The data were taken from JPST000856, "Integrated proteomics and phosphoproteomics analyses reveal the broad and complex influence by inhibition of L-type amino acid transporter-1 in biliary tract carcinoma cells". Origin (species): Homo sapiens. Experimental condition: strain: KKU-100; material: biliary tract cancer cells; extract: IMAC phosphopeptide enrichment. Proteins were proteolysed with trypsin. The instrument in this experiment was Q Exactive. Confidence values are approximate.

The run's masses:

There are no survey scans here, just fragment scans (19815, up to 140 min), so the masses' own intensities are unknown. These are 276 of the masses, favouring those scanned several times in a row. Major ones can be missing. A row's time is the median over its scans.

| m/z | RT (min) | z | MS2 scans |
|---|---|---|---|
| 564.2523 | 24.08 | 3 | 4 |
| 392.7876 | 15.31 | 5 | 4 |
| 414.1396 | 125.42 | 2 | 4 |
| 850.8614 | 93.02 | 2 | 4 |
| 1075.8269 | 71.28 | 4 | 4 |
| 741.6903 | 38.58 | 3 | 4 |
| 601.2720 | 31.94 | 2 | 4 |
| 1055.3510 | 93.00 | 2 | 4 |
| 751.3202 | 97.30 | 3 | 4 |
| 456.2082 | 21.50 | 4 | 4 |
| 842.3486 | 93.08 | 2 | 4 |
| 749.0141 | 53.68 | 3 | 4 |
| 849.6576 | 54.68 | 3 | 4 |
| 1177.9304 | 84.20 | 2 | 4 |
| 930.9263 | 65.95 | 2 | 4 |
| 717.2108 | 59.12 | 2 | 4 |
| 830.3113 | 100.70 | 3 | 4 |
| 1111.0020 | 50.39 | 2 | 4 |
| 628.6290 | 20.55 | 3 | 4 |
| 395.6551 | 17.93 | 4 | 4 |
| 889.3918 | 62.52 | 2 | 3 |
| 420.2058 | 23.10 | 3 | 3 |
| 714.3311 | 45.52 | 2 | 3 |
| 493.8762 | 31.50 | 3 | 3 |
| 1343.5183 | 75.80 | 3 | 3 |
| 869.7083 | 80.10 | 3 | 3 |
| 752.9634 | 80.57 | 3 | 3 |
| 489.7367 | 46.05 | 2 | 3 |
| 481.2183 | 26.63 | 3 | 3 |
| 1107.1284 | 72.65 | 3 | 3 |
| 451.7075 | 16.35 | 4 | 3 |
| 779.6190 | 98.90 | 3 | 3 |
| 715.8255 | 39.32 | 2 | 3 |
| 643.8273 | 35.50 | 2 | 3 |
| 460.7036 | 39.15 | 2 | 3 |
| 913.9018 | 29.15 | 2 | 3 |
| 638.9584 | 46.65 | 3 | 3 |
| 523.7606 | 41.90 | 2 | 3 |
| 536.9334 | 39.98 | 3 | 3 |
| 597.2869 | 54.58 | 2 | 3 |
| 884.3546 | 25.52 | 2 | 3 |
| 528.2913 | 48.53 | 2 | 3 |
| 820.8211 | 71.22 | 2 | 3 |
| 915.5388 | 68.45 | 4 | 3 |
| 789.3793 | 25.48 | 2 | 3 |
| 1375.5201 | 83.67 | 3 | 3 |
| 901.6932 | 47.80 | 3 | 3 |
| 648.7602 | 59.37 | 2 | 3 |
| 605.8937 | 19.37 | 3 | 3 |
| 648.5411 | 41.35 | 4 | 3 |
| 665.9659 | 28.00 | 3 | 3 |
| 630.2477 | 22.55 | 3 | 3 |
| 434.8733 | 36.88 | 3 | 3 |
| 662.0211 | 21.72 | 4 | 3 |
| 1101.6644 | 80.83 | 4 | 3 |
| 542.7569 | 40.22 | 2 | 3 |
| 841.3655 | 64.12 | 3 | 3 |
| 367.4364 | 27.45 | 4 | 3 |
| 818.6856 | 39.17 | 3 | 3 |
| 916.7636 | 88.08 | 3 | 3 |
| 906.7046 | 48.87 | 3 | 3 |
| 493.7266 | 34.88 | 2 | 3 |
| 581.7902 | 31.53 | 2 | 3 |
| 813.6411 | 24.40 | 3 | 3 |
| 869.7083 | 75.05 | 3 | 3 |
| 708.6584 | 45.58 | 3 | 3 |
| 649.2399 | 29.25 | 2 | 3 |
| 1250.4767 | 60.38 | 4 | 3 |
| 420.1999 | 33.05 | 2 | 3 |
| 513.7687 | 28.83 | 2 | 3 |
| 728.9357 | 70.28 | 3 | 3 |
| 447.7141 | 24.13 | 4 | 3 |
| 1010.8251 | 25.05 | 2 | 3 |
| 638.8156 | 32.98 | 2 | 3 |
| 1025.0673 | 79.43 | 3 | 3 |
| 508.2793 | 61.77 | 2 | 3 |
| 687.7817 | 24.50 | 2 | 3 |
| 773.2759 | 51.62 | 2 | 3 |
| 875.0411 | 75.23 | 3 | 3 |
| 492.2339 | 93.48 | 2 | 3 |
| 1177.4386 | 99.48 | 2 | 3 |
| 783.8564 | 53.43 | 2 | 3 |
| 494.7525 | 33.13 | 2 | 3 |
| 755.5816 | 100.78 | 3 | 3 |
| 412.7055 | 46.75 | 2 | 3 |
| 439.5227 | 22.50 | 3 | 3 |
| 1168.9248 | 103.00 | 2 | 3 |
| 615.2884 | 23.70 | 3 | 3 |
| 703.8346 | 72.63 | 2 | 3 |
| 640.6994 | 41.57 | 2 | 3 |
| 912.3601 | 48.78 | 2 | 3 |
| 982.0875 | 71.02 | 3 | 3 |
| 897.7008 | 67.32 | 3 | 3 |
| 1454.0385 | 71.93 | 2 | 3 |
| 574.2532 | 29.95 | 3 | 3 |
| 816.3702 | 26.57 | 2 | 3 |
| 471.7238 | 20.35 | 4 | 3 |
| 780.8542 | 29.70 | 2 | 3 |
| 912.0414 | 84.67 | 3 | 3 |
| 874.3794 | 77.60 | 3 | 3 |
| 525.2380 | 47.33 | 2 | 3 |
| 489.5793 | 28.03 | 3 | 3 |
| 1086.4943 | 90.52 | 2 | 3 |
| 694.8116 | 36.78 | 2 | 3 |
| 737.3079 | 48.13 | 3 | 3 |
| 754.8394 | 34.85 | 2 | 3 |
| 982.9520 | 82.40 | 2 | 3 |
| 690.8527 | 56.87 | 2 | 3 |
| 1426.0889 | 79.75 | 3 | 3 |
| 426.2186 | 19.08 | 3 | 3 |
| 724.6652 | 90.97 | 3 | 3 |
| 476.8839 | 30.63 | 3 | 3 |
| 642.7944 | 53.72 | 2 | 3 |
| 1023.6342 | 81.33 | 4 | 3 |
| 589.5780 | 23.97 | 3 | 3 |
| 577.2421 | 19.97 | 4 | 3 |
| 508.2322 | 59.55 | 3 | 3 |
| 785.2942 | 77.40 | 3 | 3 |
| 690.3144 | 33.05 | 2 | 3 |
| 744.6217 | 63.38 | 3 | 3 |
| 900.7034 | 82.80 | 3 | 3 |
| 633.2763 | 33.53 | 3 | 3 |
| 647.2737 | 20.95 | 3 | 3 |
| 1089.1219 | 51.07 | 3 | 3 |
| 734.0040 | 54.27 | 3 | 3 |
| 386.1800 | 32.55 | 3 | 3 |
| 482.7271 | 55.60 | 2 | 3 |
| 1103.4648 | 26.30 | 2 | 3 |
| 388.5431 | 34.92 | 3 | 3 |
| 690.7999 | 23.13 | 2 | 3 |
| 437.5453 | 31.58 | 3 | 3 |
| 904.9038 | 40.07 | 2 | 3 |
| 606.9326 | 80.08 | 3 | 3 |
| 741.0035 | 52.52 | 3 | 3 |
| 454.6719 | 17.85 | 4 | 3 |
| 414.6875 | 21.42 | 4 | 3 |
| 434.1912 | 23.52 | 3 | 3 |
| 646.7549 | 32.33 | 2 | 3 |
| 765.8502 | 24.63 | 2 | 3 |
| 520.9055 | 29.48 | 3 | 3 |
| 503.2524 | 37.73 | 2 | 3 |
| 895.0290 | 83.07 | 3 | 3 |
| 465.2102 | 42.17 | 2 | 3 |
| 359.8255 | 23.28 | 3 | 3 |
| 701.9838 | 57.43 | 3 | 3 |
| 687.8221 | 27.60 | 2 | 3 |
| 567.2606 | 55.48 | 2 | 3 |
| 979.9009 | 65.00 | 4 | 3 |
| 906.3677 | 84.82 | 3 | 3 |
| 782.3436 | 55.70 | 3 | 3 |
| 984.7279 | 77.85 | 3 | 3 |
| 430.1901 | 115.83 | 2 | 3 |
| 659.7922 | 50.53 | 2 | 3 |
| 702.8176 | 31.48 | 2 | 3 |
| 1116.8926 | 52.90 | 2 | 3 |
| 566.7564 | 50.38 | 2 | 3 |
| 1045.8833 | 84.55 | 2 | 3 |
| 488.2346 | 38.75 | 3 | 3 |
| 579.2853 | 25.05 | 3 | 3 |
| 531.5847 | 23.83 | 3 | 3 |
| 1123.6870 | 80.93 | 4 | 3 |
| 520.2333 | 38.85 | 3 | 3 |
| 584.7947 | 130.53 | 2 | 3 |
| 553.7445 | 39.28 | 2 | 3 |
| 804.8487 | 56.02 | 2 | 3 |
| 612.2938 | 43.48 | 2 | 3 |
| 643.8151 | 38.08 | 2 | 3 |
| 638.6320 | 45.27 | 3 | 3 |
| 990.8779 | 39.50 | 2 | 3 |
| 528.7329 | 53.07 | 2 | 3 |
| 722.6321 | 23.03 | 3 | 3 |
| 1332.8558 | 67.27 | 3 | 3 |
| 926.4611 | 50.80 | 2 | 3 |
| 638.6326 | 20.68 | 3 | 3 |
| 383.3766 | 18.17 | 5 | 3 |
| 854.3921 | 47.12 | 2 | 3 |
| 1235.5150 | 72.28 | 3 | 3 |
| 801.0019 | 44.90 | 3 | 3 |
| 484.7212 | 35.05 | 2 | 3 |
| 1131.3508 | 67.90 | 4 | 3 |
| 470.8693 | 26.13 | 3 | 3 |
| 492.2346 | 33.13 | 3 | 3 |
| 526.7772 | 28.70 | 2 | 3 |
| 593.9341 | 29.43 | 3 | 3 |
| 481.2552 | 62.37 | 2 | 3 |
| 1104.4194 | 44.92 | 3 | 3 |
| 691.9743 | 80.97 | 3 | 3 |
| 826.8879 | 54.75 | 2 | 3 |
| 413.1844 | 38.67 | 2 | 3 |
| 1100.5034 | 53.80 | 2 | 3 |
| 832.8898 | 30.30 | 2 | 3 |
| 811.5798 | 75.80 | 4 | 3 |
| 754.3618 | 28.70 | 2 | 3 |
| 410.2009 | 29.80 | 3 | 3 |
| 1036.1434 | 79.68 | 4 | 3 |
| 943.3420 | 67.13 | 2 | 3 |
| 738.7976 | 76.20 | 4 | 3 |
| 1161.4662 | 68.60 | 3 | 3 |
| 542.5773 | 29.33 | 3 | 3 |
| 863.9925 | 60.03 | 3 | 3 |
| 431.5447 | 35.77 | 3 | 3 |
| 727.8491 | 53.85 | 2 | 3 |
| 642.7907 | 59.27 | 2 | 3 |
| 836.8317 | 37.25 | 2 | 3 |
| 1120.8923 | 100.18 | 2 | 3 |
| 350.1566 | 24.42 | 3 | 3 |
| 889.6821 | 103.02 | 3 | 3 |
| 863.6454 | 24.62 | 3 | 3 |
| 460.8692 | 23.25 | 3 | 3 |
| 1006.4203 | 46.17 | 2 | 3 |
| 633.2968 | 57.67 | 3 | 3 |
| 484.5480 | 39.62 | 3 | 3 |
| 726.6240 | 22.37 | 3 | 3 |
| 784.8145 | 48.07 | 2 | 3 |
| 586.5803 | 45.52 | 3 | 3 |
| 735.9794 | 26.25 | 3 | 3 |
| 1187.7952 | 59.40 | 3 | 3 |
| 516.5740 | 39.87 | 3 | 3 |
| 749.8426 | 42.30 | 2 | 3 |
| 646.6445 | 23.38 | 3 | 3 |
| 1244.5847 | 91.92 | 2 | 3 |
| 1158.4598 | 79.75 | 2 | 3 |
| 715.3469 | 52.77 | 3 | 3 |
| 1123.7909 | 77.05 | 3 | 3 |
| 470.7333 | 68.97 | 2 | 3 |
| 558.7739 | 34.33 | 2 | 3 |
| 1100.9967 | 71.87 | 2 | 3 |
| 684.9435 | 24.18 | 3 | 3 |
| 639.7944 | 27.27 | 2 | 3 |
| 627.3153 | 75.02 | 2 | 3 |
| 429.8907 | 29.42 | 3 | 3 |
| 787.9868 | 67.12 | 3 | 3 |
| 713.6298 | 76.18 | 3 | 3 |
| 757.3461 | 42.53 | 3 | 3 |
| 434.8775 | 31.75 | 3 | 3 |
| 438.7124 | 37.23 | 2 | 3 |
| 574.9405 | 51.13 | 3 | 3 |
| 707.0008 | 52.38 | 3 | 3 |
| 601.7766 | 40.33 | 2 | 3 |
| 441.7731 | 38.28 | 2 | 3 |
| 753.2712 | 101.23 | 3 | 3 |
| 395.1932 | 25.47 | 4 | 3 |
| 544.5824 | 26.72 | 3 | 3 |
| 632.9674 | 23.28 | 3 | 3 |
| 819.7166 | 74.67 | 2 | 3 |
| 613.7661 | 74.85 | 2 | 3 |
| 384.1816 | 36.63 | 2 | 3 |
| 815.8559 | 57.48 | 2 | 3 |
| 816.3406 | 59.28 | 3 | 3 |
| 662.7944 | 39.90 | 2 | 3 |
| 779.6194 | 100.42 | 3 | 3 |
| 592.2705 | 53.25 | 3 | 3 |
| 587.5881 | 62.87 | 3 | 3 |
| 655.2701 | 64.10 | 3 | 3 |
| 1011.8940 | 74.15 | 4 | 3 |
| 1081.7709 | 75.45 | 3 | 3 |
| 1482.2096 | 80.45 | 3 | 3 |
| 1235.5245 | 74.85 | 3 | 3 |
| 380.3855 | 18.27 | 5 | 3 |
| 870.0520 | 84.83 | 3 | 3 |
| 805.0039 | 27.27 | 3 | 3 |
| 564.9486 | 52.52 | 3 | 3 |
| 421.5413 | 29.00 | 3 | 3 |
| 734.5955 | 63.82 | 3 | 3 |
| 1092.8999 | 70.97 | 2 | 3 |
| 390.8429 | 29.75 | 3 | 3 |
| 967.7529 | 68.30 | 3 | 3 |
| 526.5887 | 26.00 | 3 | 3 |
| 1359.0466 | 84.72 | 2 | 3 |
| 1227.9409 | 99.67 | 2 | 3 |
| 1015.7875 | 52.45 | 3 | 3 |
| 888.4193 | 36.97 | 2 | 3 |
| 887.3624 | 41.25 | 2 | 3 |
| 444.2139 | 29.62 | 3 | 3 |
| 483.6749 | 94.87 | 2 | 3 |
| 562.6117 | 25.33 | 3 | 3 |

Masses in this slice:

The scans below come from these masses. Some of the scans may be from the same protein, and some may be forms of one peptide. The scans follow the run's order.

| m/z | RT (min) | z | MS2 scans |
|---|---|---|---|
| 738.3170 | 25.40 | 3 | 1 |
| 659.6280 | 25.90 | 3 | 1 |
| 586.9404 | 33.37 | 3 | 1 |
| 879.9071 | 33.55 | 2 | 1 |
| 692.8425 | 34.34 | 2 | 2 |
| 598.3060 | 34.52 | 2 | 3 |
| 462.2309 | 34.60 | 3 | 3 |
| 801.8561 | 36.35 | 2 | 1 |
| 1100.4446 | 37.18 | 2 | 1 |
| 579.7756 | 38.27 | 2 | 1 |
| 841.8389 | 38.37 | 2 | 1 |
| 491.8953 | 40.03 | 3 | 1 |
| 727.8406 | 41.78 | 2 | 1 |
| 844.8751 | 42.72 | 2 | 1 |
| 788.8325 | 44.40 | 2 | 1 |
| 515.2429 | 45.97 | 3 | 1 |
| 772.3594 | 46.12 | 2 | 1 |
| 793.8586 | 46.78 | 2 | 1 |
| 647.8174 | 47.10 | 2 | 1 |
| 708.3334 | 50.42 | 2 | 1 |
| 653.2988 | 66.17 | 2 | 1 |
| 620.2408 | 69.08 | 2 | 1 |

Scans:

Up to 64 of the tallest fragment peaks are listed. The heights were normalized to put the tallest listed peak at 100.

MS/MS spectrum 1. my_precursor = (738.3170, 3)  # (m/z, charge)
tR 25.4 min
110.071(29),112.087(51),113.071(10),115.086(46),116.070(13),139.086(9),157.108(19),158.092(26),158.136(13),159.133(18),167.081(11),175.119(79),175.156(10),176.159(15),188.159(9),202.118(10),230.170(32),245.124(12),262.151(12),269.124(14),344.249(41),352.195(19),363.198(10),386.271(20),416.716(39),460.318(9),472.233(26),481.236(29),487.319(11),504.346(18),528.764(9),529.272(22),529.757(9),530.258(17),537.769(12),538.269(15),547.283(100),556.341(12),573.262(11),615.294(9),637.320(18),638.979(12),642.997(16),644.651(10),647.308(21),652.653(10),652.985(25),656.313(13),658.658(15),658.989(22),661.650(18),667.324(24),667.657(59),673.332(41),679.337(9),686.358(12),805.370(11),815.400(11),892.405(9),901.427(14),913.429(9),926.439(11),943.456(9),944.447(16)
Candidate: [TMT6plex]-RTS[Phospho]RC[Carbamidomethyl]S[Phospho]DEERPSTSR (95%)
Protein: F-box only protein 38 (FBXO38, Q6PIJ6)
What each peak is:
imm(R-NH3)	112.09
y1-H2O	157.11
y1-NH3	158.09
y1	175.12
whole tag	230.17
y2-NH3	245.12
y2	262.15
y6 2+	352.20
y3	363.20
b1	386.27
y7 2+	416.72
y8-H2O 2+	472.23
y8 2+	481.24
b2	487.32
y5-H2O	529.27
y5-NH3	530.26
y5	547.28
b3-H3PO4	556.34
y10-H3PO4 2+	573.26
y6-NH3	686.36
y7-NH3	815.40
y8-H2O	943.46
y8-NH3	944.45

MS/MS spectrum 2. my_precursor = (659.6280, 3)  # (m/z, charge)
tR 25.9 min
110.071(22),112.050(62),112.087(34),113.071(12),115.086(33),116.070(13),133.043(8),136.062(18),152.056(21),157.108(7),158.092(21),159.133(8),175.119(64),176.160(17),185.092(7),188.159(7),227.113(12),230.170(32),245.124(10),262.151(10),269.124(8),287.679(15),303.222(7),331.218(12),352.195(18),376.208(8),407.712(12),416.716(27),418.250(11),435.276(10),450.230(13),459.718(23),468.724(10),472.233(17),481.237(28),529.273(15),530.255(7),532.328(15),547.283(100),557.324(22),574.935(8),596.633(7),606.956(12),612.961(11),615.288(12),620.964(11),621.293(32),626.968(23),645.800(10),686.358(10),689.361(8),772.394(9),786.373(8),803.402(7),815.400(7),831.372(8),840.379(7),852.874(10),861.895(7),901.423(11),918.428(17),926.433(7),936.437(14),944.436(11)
Relative to scan 1, the neutral mass is about 236.07 Da lighter. The peaks in common include that scan's y1, y2, y5, y6 2+, y7 2+ and y8 2+.
Candidate: [TMT6plex]-TSRC[Carbamidomethyl]S[Phospho]DEERPSTSR (98%)
Protein: F-box only protein 38 (FBXO38, Q6PIJ6)
What each peak is:
imm(R-NH3)	112.09
imm(C(cam))	133.04
y1-H2O	157.11
y1-NH3	158.09
y1	175.12
internal PS	185.09
whole tag	230.17
y2-NH3	245.12
y2	262.15
b3 2+	287.68
a1	303.22
b1	331.22
y6 2+	352.20
y7-H2O 2+	407.71
y7 2+	416.72
b2	418.25
y4	450.23
b6-H3PO4 2+	459.72
y8-H2O 2+	472.23
y8 2+	481.24
y5-H2O	529.27
y5-NH3	530.26
y5	547.28
b3-NH3	557.32
p-H3PO4 3+	626.97
y6-NH3	686.36
b5-H3PO4	803.40
y7-NH3	815.40
b6-H3PO4	918.43
y8-NH3	944.44

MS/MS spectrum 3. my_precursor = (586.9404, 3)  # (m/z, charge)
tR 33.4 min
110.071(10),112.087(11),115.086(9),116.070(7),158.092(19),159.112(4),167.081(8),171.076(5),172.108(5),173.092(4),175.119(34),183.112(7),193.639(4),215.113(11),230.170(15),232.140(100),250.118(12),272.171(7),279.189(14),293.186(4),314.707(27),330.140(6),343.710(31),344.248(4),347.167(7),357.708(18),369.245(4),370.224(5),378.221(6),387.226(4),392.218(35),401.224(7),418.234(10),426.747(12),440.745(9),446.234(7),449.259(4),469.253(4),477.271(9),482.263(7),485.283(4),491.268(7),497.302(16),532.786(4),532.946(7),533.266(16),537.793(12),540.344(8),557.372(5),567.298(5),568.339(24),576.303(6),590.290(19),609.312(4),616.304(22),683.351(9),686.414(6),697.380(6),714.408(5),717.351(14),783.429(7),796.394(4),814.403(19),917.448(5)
Candidate: [TMT6plex]-RAGAES[Phospho]PTM[Oxidation]SVDGR (98%)
Protein: Zinc finger protein 217 (ZNF217, O75362)
What each peak is:
imm(R-NH3)	112.09
y1-NH3	158.09
y1	175.12
b1 2+	193.64
y2-NH3	215.11
whole tag	230.17
y2	232.14
b4 2+	293.19
y3-NH3	330.14
y3	347.17
b5 2+	357.71
b6-H3PO4 2+	392.22
b7-H3PO4 2+	440.75
y4	446.23
b8-H3PO4 2+	491.27
b3-NH3	497.30
y5	533.27
b4-NH3	568.34
y6-CH4SO	616.30
a5	686.41
b5-NH3	697.38
b5	714.41
y7-CH4SO	717.35
b6-H3PO4	783.43
y8-CH4SO	814.40

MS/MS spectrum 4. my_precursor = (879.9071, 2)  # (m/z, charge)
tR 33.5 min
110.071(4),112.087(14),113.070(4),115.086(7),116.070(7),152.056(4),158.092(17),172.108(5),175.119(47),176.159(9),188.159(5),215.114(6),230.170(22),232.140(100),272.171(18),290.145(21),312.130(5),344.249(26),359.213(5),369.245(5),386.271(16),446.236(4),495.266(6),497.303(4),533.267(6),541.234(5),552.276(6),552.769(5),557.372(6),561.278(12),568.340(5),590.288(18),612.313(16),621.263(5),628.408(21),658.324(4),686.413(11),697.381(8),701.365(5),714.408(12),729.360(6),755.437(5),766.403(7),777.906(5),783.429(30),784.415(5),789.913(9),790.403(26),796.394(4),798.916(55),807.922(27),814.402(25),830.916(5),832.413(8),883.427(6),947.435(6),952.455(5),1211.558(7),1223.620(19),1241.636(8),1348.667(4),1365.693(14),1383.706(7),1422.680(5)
Candidate: [TMT6plex]-RAGAESPT[Phospho]M[Oxidation]SVDGR (45%); [TMT6plex]-RAGAES[Phospho]PTM[Oxidation]SVDGR (30%); [TMT6plex]-RAGAESPTM[Oxidation]S[Phospho]VDGR (10%)
Protein: Zinc finger protein 217 (ZNF217, O75362)
What each peak is for the first candidate:
imm(R-NH3)	112.09
y1-NH3	158.09
y1	175.12
y2-NH3	215.11
whole tag	230.17
y2	232.14
b1	386.27
y4	446.24
b3-NH3	497.30
y5	533.27
b4-NH3	568.34
a5	686.41
b5-NH3	697.38
b5	714.41
b6-H2O	783.43
b6-NH3	784.42
p-H3PO4 2+	830.92

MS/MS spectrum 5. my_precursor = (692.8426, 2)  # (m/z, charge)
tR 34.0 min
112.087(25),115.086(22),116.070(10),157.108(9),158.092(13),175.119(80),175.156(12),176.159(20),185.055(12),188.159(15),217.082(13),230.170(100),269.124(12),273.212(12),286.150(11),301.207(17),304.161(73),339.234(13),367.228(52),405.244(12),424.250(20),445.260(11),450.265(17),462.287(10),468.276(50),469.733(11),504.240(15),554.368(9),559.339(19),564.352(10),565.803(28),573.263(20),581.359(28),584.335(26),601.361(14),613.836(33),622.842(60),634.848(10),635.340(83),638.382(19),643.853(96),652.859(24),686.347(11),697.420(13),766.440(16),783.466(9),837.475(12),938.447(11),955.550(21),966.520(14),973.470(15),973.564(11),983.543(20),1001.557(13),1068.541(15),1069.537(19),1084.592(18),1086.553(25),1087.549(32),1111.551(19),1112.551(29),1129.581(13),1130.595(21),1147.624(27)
Candidate: [TMT6plex]-AGSRLS[Phospho]AEER (99%)
Protein: Syntaxin-12 (STX12, Q86Y82)
What each peak is:
imm(R-NH3)	112.09
y1-H2O	157.11
y1-NH3	158.09
y1	175.12
whole tag	230.17
a1	273.21
y2-H2O	286.15
b1	301.21
y2	304.16
b3	445.26
y4	504.24
y5-H3PO4	573.26
b4-NH3	584.34
b4	601.36
p-H3PO4 2+	643.85
y6-H3PO4	686.35
b5-NH3	697.42
b6-H3PO4	783.47
b8-H3PO4	983.54

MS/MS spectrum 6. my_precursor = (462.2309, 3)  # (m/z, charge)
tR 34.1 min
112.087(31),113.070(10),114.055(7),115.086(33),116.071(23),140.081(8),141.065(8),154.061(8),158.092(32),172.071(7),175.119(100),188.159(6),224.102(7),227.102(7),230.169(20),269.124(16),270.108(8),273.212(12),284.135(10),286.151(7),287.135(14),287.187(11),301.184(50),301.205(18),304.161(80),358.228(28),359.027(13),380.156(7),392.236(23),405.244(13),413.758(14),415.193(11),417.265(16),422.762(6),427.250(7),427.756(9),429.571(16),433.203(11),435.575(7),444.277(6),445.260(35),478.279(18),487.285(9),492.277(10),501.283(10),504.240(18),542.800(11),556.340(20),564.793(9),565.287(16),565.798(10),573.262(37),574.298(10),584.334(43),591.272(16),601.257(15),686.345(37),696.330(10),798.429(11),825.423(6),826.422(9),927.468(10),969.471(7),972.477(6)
The same neutral mass as scan 5, at another charge and at about the same time. Recurring here: scan 5's b1, b3, y1, y2 and y4.
Candidate: [TMT6plex]-AGSRLS[Phospho]AEER (98%)
Protein: Syntaxin-12 (STX12, Q86Y82)
What each peak is:
imm(R-NH3)	112.09
y1-NH3	158.09
y1	175.12
whole tag	230.17
a1	273.21
y2-H2O	286.15
y2-NH3	287.14
b4 2+	301.18
b1	301.21
y2	304.16
b2	358.23
b6-H3PO4 2+	392.24
y3-H2O	415.19
a3	417.27
b3-H2O	427.25
b7-H3PO4 2+	427.76
p-H3PO4 3+	429.57
y3	433.20
b3	445.26
b8-H3PO4 2+	492.28
y4	504.24
y5-H3PO4	573.26
b4-NH3	584.33
y6-H3PO4	686.35

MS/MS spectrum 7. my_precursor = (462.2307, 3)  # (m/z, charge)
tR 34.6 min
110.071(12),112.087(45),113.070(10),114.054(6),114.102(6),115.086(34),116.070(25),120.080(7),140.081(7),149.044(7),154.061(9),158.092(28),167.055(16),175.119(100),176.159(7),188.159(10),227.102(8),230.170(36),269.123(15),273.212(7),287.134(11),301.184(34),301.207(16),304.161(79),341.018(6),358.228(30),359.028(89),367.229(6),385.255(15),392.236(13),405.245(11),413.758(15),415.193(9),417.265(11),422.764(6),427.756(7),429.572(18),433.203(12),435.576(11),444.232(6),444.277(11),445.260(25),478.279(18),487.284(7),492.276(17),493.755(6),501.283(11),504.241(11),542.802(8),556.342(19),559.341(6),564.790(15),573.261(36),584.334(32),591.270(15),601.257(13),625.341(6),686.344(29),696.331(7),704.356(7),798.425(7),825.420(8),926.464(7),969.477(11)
The same neutral mass as scan 5, in a different charge state. Recurring here: scan 5's b1, b3, y1, y2 and y4.
Candidate: [TMT6plex]-AGSRLS[Phospho]AEER (95%)
Protein: Syntaxin-12 (STX12, Q86Y82)
What each peak is:
imm(R-NH3)	112.09
y1-NH3	158.09
y1	175.12
whole tag	230.17
a1	273.21
y2-NH3	287.13
b4 2+	301.18
b1	301.21
y2	304.16
b2	358.23
b6-H3PO4 2+	392.24
y3-H2O	415.19
a3	417.27
b7-H3PO4 2+	427.76
p-H3PO4 3+	429.57
y3	433.20
b3	445.26
b8-H3PO4 2+	492.28
y9-H3PO4 2+	493.76
y4	504.24
y5-H3PO4	573.26
b4-NH3	584.33
y6-H3PO4	686.34

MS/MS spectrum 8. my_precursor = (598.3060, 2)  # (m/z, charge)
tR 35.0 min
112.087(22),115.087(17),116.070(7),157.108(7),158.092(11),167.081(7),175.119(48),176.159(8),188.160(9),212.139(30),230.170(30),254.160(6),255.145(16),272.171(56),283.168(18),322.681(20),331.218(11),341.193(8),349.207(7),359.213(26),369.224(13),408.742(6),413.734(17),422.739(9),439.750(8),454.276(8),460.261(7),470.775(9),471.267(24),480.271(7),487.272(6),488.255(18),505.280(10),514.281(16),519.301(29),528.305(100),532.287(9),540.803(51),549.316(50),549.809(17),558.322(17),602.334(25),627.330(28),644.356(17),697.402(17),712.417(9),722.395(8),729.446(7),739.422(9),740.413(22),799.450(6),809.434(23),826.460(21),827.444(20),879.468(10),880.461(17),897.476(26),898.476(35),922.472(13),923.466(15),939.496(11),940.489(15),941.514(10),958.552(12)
Candidate: [TMT6plex]-EERLS[Phospho]PR (99%)
Protein: Phostensin (PPP1R18, Q6NYC8)
What each peak is:
imm(R-NH3)	112.09
y1-H2O	157.11
y1-NH3	158.09
y1	175.12
whole tag	230.17
y2-H2O	254.16
y2-NH3	255.15
y2	272.17
a1	331.22
y3-H3PO4	341.19
b1	359.21
b5-H3PO4 2+	413.73
y4-H3PO4	454.28
a2	460.26
b2	488.26
p-H3PO4 2+	549.32
b3-NH3	627.33
b3	644.36
b4-NH3	740.41
b5-H3PO4	826.46

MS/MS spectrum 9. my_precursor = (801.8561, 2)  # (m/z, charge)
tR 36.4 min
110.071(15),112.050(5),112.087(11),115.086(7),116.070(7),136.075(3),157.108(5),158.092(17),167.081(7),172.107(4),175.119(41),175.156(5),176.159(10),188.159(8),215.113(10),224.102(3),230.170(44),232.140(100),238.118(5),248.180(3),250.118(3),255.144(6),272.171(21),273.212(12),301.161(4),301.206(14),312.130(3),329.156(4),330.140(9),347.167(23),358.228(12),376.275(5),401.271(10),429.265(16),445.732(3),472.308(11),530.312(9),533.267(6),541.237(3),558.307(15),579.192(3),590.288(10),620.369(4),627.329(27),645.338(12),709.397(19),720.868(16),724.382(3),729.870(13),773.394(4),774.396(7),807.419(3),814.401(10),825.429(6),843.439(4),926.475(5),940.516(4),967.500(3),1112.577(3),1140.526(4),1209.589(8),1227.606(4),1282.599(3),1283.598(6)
Relative to scan 3, the neutral mass is about 156.10 Da lighter. Shared peaks include scan 3's y1, y2, y3 and y5. Moved by the same mass: scan 3's b5 to 558.31 (b4 here).
Candidate: [TMT6plex]-AGAESPT[Phospho]M[Oxidation]SVDGR (55%); [TMT6plex]-AGAES[Phospho]PTM[Oxidation]SVDGR (25%); [TMT6plex]-AGAESPTM[Oxidation]S[Phospho]VDGR (15%)
Protein: Zinc finger protein 217 (ZNF217, O75362)
What each peak is for the first candidate:
imm(R-NH3)	112.09
y1-H2O	157.11
y1-NH3	158.09
y1	175.12
y2-NH3	215.11
whole tag	230.17
y2	232.14
a1	273.21
b1	301.21
y3-H2O	329.16
y3-NH3	330.14
y3	347.17
b2	358.23
a3	401.27
b3	429.27
a4	530.31
y5	533.27
b4	558.31
b5-H2O	627.33
b5	645.34
b6-H2O	724.38
b7-H3PO4	825.43

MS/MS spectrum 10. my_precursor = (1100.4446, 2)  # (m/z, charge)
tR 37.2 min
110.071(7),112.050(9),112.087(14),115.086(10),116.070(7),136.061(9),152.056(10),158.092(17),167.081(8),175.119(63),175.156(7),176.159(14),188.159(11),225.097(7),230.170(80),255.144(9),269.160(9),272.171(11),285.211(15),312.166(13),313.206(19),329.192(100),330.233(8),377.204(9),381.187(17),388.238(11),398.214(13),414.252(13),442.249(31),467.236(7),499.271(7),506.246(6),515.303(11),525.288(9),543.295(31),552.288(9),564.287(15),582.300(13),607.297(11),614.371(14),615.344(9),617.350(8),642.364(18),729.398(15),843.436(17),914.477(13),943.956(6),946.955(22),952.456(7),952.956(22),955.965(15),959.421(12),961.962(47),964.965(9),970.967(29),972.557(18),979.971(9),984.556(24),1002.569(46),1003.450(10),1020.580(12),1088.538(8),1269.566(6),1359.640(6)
Candidate: [TMT6plex]-M[Oxidation]ETVS[Phospho]NASSSSNPSS[Phospho]PGR (45%); [TMT6plex]-M[Oxidation]ETVSNAS[Phospho]SSSNPSS[Phospho]PGR (15%); [TMT6plex]-M[Oxidation]ETVSNASS[Phospho]SSNPSS[Phospho]PGR (10%); [TMT6plex]-M[Oxidation]ETVSNASSS[Phospho]SNPSS[Phospho]PGR (10%)
Protein: Sister chromatid cohesion protein PDS5 homolog B (PDS5B, Q9NTI5), if the peptide is right
What each peak is for the first candidate:
imm(R-NH3)	112.09
y1-NH3	158.09
y1	175.12
whole tag	230.17
y3-NH3	312.17
y3	329.19
b1	377.20
y4-H3PO4	398.21
b2-CH4SO	442.25
b2	506.25
b3-CH4SO	543.30
y6-H3PO4	582.30
b3	607.30
b4-CH4SO	642.36

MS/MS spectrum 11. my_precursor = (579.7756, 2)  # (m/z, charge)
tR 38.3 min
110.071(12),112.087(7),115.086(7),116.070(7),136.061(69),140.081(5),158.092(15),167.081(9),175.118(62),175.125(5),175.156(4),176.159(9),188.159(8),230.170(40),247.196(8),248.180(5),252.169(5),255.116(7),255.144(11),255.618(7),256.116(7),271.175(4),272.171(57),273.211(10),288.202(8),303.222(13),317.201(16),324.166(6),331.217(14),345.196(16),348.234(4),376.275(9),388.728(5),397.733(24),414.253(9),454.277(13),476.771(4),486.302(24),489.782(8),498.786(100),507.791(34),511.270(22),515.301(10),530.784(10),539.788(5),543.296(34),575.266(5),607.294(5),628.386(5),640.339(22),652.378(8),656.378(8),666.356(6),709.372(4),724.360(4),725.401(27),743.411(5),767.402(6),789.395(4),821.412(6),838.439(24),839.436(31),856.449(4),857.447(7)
Candidate: [TMT6plex]-TM[Oxidation]ELS[Phospho]PR (99%)
Protein: Zinc finger homeobox protein 3 (ZFHX3, Q15911)
What each peak is:
imm(R-NH3)	112.09
y1-NH3	158.09
y1	175.12
whole tag	230.17
y2-NH3	255.14
y2	272.17
a1	303.22
b1	331.22
b2-CH4SO	414.25
y4-H3PO4	454.28
p-H3PO4 2+	530.78
b3-CH4SO	543.30
b3	607.29
b4-CH4SO	656.38
b5-H3PO4	789.40

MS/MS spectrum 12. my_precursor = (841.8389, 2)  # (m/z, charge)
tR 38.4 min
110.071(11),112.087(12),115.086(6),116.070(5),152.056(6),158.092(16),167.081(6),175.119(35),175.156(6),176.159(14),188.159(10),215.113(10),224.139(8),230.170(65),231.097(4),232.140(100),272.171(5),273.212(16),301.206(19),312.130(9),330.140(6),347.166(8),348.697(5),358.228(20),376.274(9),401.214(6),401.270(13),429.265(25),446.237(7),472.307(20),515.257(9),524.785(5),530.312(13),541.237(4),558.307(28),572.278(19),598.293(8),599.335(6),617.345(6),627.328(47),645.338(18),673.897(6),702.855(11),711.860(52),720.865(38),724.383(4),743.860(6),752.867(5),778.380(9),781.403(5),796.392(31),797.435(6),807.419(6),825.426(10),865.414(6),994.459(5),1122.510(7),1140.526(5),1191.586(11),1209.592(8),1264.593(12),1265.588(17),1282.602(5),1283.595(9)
Relative to scan 3, the neutral mass is about 76.14 Da lighter. Recurring here: that scan's y1, y2, y3 and y4.
Candidate: [TMT6plex]-AGAESPT[Phospho]M[Oxidation]S[Phospho]VDGR (70%); [TMT6plex]-AGAES[Phospho]PTM[Oxidation]S[Phospho]VDGR (30%)
Protein: Zinc finger protein 217 (ZNF217, O75362)
What each peak is for the first candidate:
imm(R-NH3)	112.09
y1-NH3	158.09
y1	175.12
y2-NH3	215.11
whole tag	230.17
y2	232.14
a1	273.21
b1	301.21
y3-NH3	330.14
y3	347.17
b2	358.23
a3	401.27
b3	429.27
y4	446.24
y5-H3PO4	515.26
a4	530.31
b4	558.31
a5	617.35
b5-H2O	627.33
b5	645.34
b6-H2O	724.38
b7-H3PO4	825.43

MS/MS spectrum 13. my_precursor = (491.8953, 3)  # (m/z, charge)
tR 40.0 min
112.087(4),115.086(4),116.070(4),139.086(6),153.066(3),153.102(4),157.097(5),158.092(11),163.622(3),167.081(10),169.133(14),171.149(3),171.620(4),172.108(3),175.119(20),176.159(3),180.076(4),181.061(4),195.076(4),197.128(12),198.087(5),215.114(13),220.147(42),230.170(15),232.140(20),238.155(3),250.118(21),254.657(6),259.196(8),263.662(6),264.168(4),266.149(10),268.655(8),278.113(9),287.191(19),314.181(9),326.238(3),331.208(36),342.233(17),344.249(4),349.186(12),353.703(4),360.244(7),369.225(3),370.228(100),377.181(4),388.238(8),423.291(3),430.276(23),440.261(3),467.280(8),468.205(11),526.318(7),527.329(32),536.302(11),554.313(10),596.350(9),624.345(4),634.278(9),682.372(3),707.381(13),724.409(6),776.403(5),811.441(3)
Candidate: [TMT6plex]-GT[Phospho]PSQS[Phospho]PVVGR (99%)
Protein: Arf-GAP domain and FG repeat-containing protein 1 (AGFG1, P52594)
What each peak is:
imm(R-NH3)	112.09
internal VG	157.10
y1-NH3	158.09
internal PV-CO	169.13
y1	175.12
internal PV	197.13
y2-NH3	215.11
whole tag	230.17
y2	232.14
a1	259.20
y5 2+	264.17
b1	287.19
y3-NH3	314.18
y3	331.21
b2-H3PO4	370.23
y4	430.28
b3-H3PO4	467.28
b2	468.21
y5	527.33
b4-H3PO4	554.31
y6-H3PO4	596.35
b4-H2O	634.28
b5-H3PO4	682.37
y7-H3PO4	724.41
y8-H3PO4	811.44

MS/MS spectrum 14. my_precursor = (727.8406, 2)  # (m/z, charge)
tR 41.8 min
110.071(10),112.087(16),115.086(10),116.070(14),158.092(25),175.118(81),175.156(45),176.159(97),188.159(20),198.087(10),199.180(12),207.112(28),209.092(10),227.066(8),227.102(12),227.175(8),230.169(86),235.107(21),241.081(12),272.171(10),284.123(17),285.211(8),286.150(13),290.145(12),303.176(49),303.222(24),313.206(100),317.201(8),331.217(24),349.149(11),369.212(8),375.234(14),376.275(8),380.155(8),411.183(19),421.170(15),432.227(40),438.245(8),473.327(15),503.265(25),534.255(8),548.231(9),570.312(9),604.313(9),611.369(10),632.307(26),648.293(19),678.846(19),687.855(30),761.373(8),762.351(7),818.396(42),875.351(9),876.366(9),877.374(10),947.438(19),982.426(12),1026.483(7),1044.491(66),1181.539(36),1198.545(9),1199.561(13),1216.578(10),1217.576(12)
Candidate: [TMT6plex]-T[Phospho]PEGISEEQR (99%)
Protein: Pleckstrin homology-like domain family B member 2 (PHLDB2, Q86SQ0)
What each peak is:
imm(R-NH3)	112.09
y1-NH3	158.09
y1	175.12
whole tag	230.17
internal PEG	284.12
y2-NH3	286.15
y2	303.18
b1	411.18
y5	648.29
p-H3PO4 2+	678.85
y6	761.37
y7	818.40
y8	947.44
y9-H2O	1026.48
y9	1044.49

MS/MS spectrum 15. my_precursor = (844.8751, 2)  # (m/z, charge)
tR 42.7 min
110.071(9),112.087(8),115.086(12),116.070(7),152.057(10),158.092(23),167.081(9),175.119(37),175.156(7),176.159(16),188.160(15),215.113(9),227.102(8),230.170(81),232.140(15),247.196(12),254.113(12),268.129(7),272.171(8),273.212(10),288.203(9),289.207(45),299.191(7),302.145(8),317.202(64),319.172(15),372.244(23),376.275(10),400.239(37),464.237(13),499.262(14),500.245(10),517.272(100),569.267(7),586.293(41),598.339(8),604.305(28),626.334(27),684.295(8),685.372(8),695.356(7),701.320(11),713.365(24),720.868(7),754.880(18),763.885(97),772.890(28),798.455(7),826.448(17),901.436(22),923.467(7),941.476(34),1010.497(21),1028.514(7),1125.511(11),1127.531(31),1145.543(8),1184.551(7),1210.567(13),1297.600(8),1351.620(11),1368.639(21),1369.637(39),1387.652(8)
Candidate: [TMT6plex]-SM[Oxidation]PESLDS[Phospho]PTSGR (80%); [TMT6plex]-SM[Oxidation]PES[Phospho]LDSPTSGR (20%)
Protein: PDZ and LIM domain protein 5 (PDLIM5, Q96HC4)
What each peak is for the first candidate:
imm(R-NH3)	112.09
y1-NH3	158.09
y1	175.12
y2-NH3	215.11
whole tag	230.17
y2	232.14
a1	289.21
y3-NH3	302.15
b1	317.20
y3	319.17
b2-CH4SO	400.24
b2	464.24
y5-H2O	499.26
y5-NH3	500.25
y5	517.27
y6-H3PO4	586.29
b4-CH4SO	626.33
y7-H3PO4	701.32
b5-CH4SO	713.37
b6-CH4SO	826.45
y9-H3PO4	901.44
b7-CH4SO	941.48
y11-H3PO4	1127.53

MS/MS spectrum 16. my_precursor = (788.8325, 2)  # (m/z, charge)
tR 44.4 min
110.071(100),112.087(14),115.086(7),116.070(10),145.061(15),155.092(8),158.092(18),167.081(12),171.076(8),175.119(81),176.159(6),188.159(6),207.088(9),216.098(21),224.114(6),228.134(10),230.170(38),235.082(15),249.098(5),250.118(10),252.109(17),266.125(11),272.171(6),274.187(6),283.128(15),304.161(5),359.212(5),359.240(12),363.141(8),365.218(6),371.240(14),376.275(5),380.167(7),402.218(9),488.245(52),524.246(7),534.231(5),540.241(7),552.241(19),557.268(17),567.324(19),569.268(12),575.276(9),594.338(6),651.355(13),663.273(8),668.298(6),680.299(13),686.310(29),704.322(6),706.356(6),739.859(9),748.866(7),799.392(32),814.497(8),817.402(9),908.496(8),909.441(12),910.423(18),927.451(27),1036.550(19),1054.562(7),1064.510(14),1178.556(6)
Candidate: no reliable match

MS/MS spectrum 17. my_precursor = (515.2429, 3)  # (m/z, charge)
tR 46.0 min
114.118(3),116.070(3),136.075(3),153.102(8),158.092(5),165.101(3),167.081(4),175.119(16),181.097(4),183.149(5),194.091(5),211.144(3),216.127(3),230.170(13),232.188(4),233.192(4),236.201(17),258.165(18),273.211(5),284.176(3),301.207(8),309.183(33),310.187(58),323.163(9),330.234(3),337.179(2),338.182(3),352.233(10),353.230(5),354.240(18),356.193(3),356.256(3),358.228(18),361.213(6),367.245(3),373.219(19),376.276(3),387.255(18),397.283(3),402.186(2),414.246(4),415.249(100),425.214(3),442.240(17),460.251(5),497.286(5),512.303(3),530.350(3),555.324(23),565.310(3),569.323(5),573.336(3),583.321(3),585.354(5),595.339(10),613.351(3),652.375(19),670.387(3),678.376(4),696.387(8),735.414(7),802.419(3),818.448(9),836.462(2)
Candidate: [TMT6plex]-AGGPTT[Phospho]PLS[Phospho]PTR (95%)
Protein: Lamin-B1 (LMNB1, P20700)
What each peak is:
y1-NH3	158.09
y1	175.12
internal PL-CO	183.15
internal PL	211.14
whole tag	230.17
a1	273.21
b1	301.21
a2	330.23
y3-NH3	356.19
b2	358.23
y3	373.22
a3	387.26
b3	415.25
y4-H3PO4	442.24
b4	512.30
y5-H3PO4	555.32
a5	585.35
b5-H2O	595.34
b5	613.35
y6-H3PO4	652.38
b6-H3PO4	696.39

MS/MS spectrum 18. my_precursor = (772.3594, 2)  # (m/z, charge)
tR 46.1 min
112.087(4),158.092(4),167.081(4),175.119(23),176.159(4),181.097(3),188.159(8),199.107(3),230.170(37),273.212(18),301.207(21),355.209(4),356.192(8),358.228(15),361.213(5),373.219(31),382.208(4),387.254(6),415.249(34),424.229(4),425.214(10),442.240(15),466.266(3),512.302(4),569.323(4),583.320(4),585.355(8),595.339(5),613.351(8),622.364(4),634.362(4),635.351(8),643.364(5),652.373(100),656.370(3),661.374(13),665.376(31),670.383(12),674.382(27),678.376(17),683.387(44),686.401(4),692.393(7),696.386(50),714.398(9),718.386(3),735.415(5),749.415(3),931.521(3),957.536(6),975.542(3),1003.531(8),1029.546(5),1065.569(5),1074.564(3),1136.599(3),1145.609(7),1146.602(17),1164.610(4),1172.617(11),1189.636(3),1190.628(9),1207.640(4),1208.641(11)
Same neutral mass as scan 17, in a different charge state and at about the same time. The peaks in common include scan 17's b1, b2, b3, b4, b5, y1 and y3.
Candidate: [TMT6plex]-AGGPTT[Phospho]PLS[Phospho]PTR (98%)
Protein: Lamin-B1 (LMNB1, P20700)
What each peak is:
imm(R-NH3)	112.09
y1-NH3	158.09
y1	175.12
internal PT-H2O	181.10
internal PT	199.11
whole tag	230.17
a1	273.21
b1	301.21
y3-H2O	355.21
y3-NH3	356.19
b2	358.23
y3	373.22
a3	387.25
b3	415.25
y4-H3PO4	442.24
b4	512.30
a5	585.36
b5-H2O	595.34
b5	613.35
y6-H3PO4	652.37
b6-H3PO4	696.39

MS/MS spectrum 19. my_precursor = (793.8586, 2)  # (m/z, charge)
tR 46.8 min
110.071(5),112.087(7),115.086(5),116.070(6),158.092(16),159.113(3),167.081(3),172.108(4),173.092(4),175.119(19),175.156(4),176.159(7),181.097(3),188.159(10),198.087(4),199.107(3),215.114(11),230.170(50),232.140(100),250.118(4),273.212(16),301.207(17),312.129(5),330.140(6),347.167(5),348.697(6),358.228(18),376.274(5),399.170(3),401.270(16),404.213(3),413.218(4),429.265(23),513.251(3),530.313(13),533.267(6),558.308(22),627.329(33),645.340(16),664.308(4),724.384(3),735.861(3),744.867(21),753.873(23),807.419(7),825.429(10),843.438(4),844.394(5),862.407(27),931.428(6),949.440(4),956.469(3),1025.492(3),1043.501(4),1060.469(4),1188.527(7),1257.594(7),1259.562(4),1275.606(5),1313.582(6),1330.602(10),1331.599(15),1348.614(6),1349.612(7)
Relative to scan 3, this peptide measures about 172.10 Da lighter. Shared peaks include scan 3's y1, y2, y3 and y5.
Candidate: [TMT6plex]-AGAES[Phospho]PTMSVDGR (90%); [TMT6plex]-AGAESPT[Phospho]MSVDGR (10%)
Protein: Zinc finger protein 217 (ZNF217, O75362)
What each peak is for the first candidate:
imm(R-NH3)	112.09
y1-NH3	158.09
y1	175.12
internal PT-H2O	181.10
internal PT	199.11
y2-NH3	215.11
whole tag	230.17
y2	232.14
a1	273.21
b1	301.21
y3-NH3	330.14
y3	347.17
b2	358.23
a3	401.27
b3	429.27
a4	530.31
y5	533.27
b4	558.31
b5-H3PO4	627.33
y6	664.31
b6-H3PO4	724.38
p-H3PO4 2+	744.87
b7-H3PO4	825.43
y8-H2O	844.39
y8	862.41
y9-H3PO4	931.43
b8-H3PO4	956.47
b9-H3PO4	1043.50
y10-H3PO4	1060.47
y12-H3PO4	1188.53
b11-H3PO4	1257.59

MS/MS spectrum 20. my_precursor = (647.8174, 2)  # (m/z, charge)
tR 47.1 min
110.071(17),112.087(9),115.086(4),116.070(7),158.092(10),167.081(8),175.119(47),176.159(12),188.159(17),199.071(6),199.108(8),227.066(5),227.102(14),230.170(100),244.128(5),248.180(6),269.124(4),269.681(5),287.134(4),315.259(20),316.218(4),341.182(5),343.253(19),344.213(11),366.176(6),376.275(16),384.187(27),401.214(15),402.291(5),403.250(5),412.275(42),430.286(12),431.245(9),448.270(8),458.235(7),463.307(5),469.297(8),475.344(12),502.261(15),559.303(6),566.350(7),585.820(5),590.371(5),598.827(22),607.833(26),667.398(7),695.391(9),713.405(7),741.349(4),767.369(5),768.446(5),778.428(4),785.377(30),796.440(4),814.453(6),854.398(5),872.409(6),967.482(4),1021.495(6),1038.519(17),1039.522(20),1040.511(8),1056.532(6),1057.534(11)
Candidate: [TMT6plex]-LS[Phospho]PGETPER (99%)
Protein: Phostensin (PPP1R18, Q6NYC8)
What each peak is:
imm(R-NH3)	112.09
y1-NH3	158.09
y1	175.12
whole tag	230.17
y2-NH3	287.13
a1	315.26
b1	343.25
y3-NH3	384.19
y3	401.21
b2-H3PO4	412.28
y4	502.26
b4-H3PO4	566.35
p-H3PO4 2+	598.83
b5-H3PO4	695.39
y7-H2O	767.37
y7	785.38
b6-H3PO4	796.44
y8-H3PO4	854.40

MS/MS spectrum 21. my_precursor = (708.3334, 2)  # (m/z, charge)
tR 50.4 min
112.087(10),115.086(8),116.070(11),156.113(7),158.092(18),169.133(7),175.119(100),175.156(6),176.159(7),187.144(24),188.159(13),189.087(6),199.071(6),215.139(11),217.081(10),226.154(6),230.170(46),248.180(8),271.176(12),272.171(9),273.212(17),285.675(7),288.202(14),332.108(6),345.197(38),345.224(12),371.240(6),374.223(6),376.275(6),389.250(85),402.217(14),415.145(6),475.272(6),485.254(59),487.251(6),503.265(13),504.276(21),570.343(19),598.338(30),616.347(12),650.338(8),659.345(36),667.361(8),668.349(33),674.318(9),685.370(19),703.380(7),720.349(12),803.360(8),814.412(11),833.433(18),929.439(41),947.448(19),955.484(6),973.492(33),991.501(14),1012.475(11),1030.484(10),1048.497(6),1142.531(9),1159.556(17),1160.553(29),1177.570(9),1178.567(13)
Candidate: [TMT6plex]-DGT[Phospho]ISEDTIR (95%)
Protein: Tumor susceptibility gene 101 protein (TSG101, Q99816)
What each peak is:
imm(R-NH3)	112.09
y1-NH3	158.09
y1	175.12
internal TI-CO	187.14
internal SE-CO	189.09
internal SE-H2O	199.07
internal TI	215.14
internal SE	217.08
whole tag	230.17
y2-NH3	271.18
y2	288.20
internal SED	332.11
b1	345.20
y3-H2O	371.24
a2	374.22
y3	389.25
b2	402.22
b3-H3PO4	485.25
y4-NH3	487.25
y4	504.28
b4-H3PO4	598.34
p-H3PO4 2+	659.35
b5-H3PO4	685.37
y6	720.35
b6-H3PO4	814.41
y7	833.43
b7-H3PO4	929.44
y9-H3PO4	973.49
b8-H3PO4	1030.48

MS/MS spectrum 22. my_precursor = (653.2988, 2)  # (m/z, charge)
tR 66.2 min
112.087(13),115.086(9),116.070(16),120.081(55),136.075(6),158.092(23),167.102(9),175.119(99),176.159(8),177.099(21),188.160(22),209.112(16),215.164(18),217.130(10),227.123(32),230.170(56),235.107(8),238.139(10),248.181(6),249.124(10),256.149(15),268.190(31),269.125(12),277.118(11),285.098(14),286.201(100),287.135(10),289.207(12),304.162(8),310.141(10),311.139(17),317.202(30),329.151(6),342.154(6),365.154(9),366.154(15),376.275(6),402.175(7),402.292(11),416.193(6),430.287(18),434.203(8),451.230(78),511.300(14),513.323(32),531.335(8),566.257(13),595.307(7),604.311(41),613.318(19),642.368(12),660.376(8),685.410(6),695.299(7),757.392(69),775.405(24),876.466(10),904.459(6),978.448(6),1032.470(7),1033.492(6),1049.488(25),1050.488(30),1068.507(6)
Candidate: [TMT6plex]-SLT[Phospho]EDFER (99%)
Protein: Serine-rich coiled-coil domain-containing protein 1 (CCSER1, Q9C0I3)
What each peak is:
imm(R-NH3)	112.09
imm(F)	120.08
y1-NH3	158.09
y1	175.12
whole tag	230.17
internal FE-CO	249.12
internal FE	277.12
y2-NH3	287.14
a1	289.21
y2	304.16
b1	317.20
a2	402.29
b2	430.29
y3-NH3	434.20
y3	451.23
b3-H3PO4	513.32
y4	566.26
p-H3PO4 2+	604.31
b4-H3PO4	642.37
y5	695.30
b5-H3PO4	757.39
b6-H3PO4	904.46

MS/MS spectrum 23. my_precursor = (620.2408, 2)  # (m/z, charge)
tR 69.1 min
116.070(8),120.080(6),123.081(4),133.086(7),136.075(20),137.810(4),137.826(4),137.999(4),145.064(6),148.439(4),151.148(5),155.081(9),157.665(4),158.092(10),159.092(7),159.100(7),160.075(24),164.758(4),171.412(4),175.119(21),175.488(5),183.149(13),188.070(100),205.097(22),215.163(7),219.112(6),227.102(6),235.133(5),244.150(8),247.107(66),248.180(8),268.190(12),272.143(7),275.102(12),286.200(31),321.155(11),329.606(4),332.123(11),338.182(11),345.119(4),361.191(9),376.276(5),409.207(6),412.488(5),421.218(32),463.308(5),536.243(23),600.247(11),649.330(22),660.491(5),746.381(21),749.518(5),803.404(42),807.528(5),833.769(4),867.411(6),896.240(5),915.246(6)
Candidate: [Acetyl]-S[Phospho]YGPLDM[Oxidation]YR (99%)
Protein: Syntaxin-12 (STX12, Q86Y82)
What each peak is:
imm(Y)	136.08
y1-NH3	158.09
y1	175.12
b2-H3PO4	275.10
y2-NH3	321.16
b3-H3PO4	332.12
y2	338.18
y3-CH4SO	421.22
y4-CH4SO	536.24
y4	600.25
y5-CH4SO	649.33
y6-CH4SO	746.38
y7-CH4SO	803.40
y7	867.41

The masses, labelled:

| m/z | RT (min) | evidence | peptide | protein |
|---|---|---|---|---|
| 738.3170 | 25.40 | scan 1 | [TMT6plex]-RTS[Phospho]RC[Carbamidomethyl]S[Phospho]DEERPSTSR | FBXO38 |
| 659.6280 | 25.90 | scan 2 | [TMT6plex]-TSRC[Carbamidomethyl]S[Phospho]DEERPSTSR | FBXO38 |
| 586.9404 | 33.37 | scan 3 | [TMT6plex]-RAGAES[Phospho]PTM[Oxidation]SVDGR | ZNF217 |
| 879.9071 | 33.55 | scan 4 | [TMT6plex]-RAGAESPT[Phospho]M[Oxidation]SVDGR (site uncertain) | ZNF217 |
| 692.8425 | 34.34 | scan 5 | [TMT6plex]-AGSRLS[Phospho]AEER | STX12 |
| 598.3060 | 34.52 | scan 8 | [TMT6plex]-EERLS[Phospho]PR | PPP1R18 |
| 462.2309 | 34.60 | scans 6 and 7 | [TMT6plex]-AGSRLS[Phospho]AEER | STX12 |
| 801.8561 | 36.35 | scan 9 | [TMT6plex]-AGAESPT[Phospho]M[Oxidation]SVDGR (site uncertain) | ZNF217 |
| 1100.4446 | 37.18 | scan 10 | [TMT6plex]-M[Oxidation]ETVS[Phospho]NASSSSNPSS[Phospho]PGR (only a guess) | PDS5B, if the peptide is right |
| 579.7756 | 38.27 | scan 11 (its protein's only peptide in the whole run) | [TMT6plex]-TM[Oxidation]ELS[Phospho]PR | ZFHX3 (rests on one peptide) |
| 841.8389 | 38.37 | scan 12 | [TMT6plex]-AGAESPT[Phospho]M[Oxidation]S[Phospho]VDGR (site uncertain) | ZNF217 |
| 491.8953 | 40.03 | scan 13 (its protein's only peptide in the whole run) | [TMT6plex]-GT[Phospho]PSQS[Phospho]PVVGR | AGFG1 (rests on one peptide) |
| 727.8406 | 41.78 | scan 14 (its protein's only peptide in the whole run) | [TMT6plex]-T[Phospho]PEGISEEQR | PHLDB2 (rests on one peptide) |
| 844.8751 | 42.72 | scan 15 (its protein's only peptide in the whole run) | [TMT6plex]-SM[Oxidation]PESLDS[Phospho]PTSGR (site uncertain) | PDLIM5 (rests on one peptide) |
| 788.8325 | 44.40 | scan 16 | unlabelled | - |
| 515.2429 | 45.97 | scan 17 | [TMT6plex]-AGGPTT[Phospho]PLS[Phospho]PTR | LMNB1 |
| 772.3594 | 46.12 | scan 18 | [TMT6plex]-AGGPTT[Phospho]PLS[Phospho]PTR | LMNB1 |
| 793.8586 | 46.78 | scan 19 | [TMT6plex]-AGAES[Phospho]PTMSVDGR (site uncertain) | ZNF217 |
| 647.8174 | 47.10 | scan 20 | [TMT6plex]-LS[Phospho]PGETPER | PPP1R18 |
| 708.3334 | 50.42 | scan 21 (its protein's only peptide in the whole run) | [TMT6plex]-DGT[Phospho]ISEDTIR | TSG101 (rests on one peptide) |
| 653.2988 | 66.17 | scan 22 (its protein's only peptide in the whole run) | [TMT6plex]-SLT[Phospho]EDFER | CCSER1 (rests on one peptide) |
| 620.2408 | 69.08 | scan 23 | [Acetyl]-S[Phospho]YGPLDM[Oxidation]YR | STX12 |

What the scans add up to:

- Scans 1 and 2: 2 peptides of F-box only protein 38 (FBXO38, Q6PIJ6). These scans cover residues 787-801 of its 1188 residues.
- Scans 3, 4, 9, 12 and 19: 2 peptides of Zinc finger protein 217 (ZNF217, O75362). These scans cover residues 402-415 of its 1048 residues.
- Scans 5, 6, 7 and 23: 2 peptides of Syntaxin-12 (STX12, Q86Y82). These scans cover residues 2-10 and 137-146 of its 276 residues.
- Scans 8 and 20: 2 peptides of Phostensin (PPP1R18, Q6NYC8). These scans cover residues 141-147 and 194-202 of its 613 residues.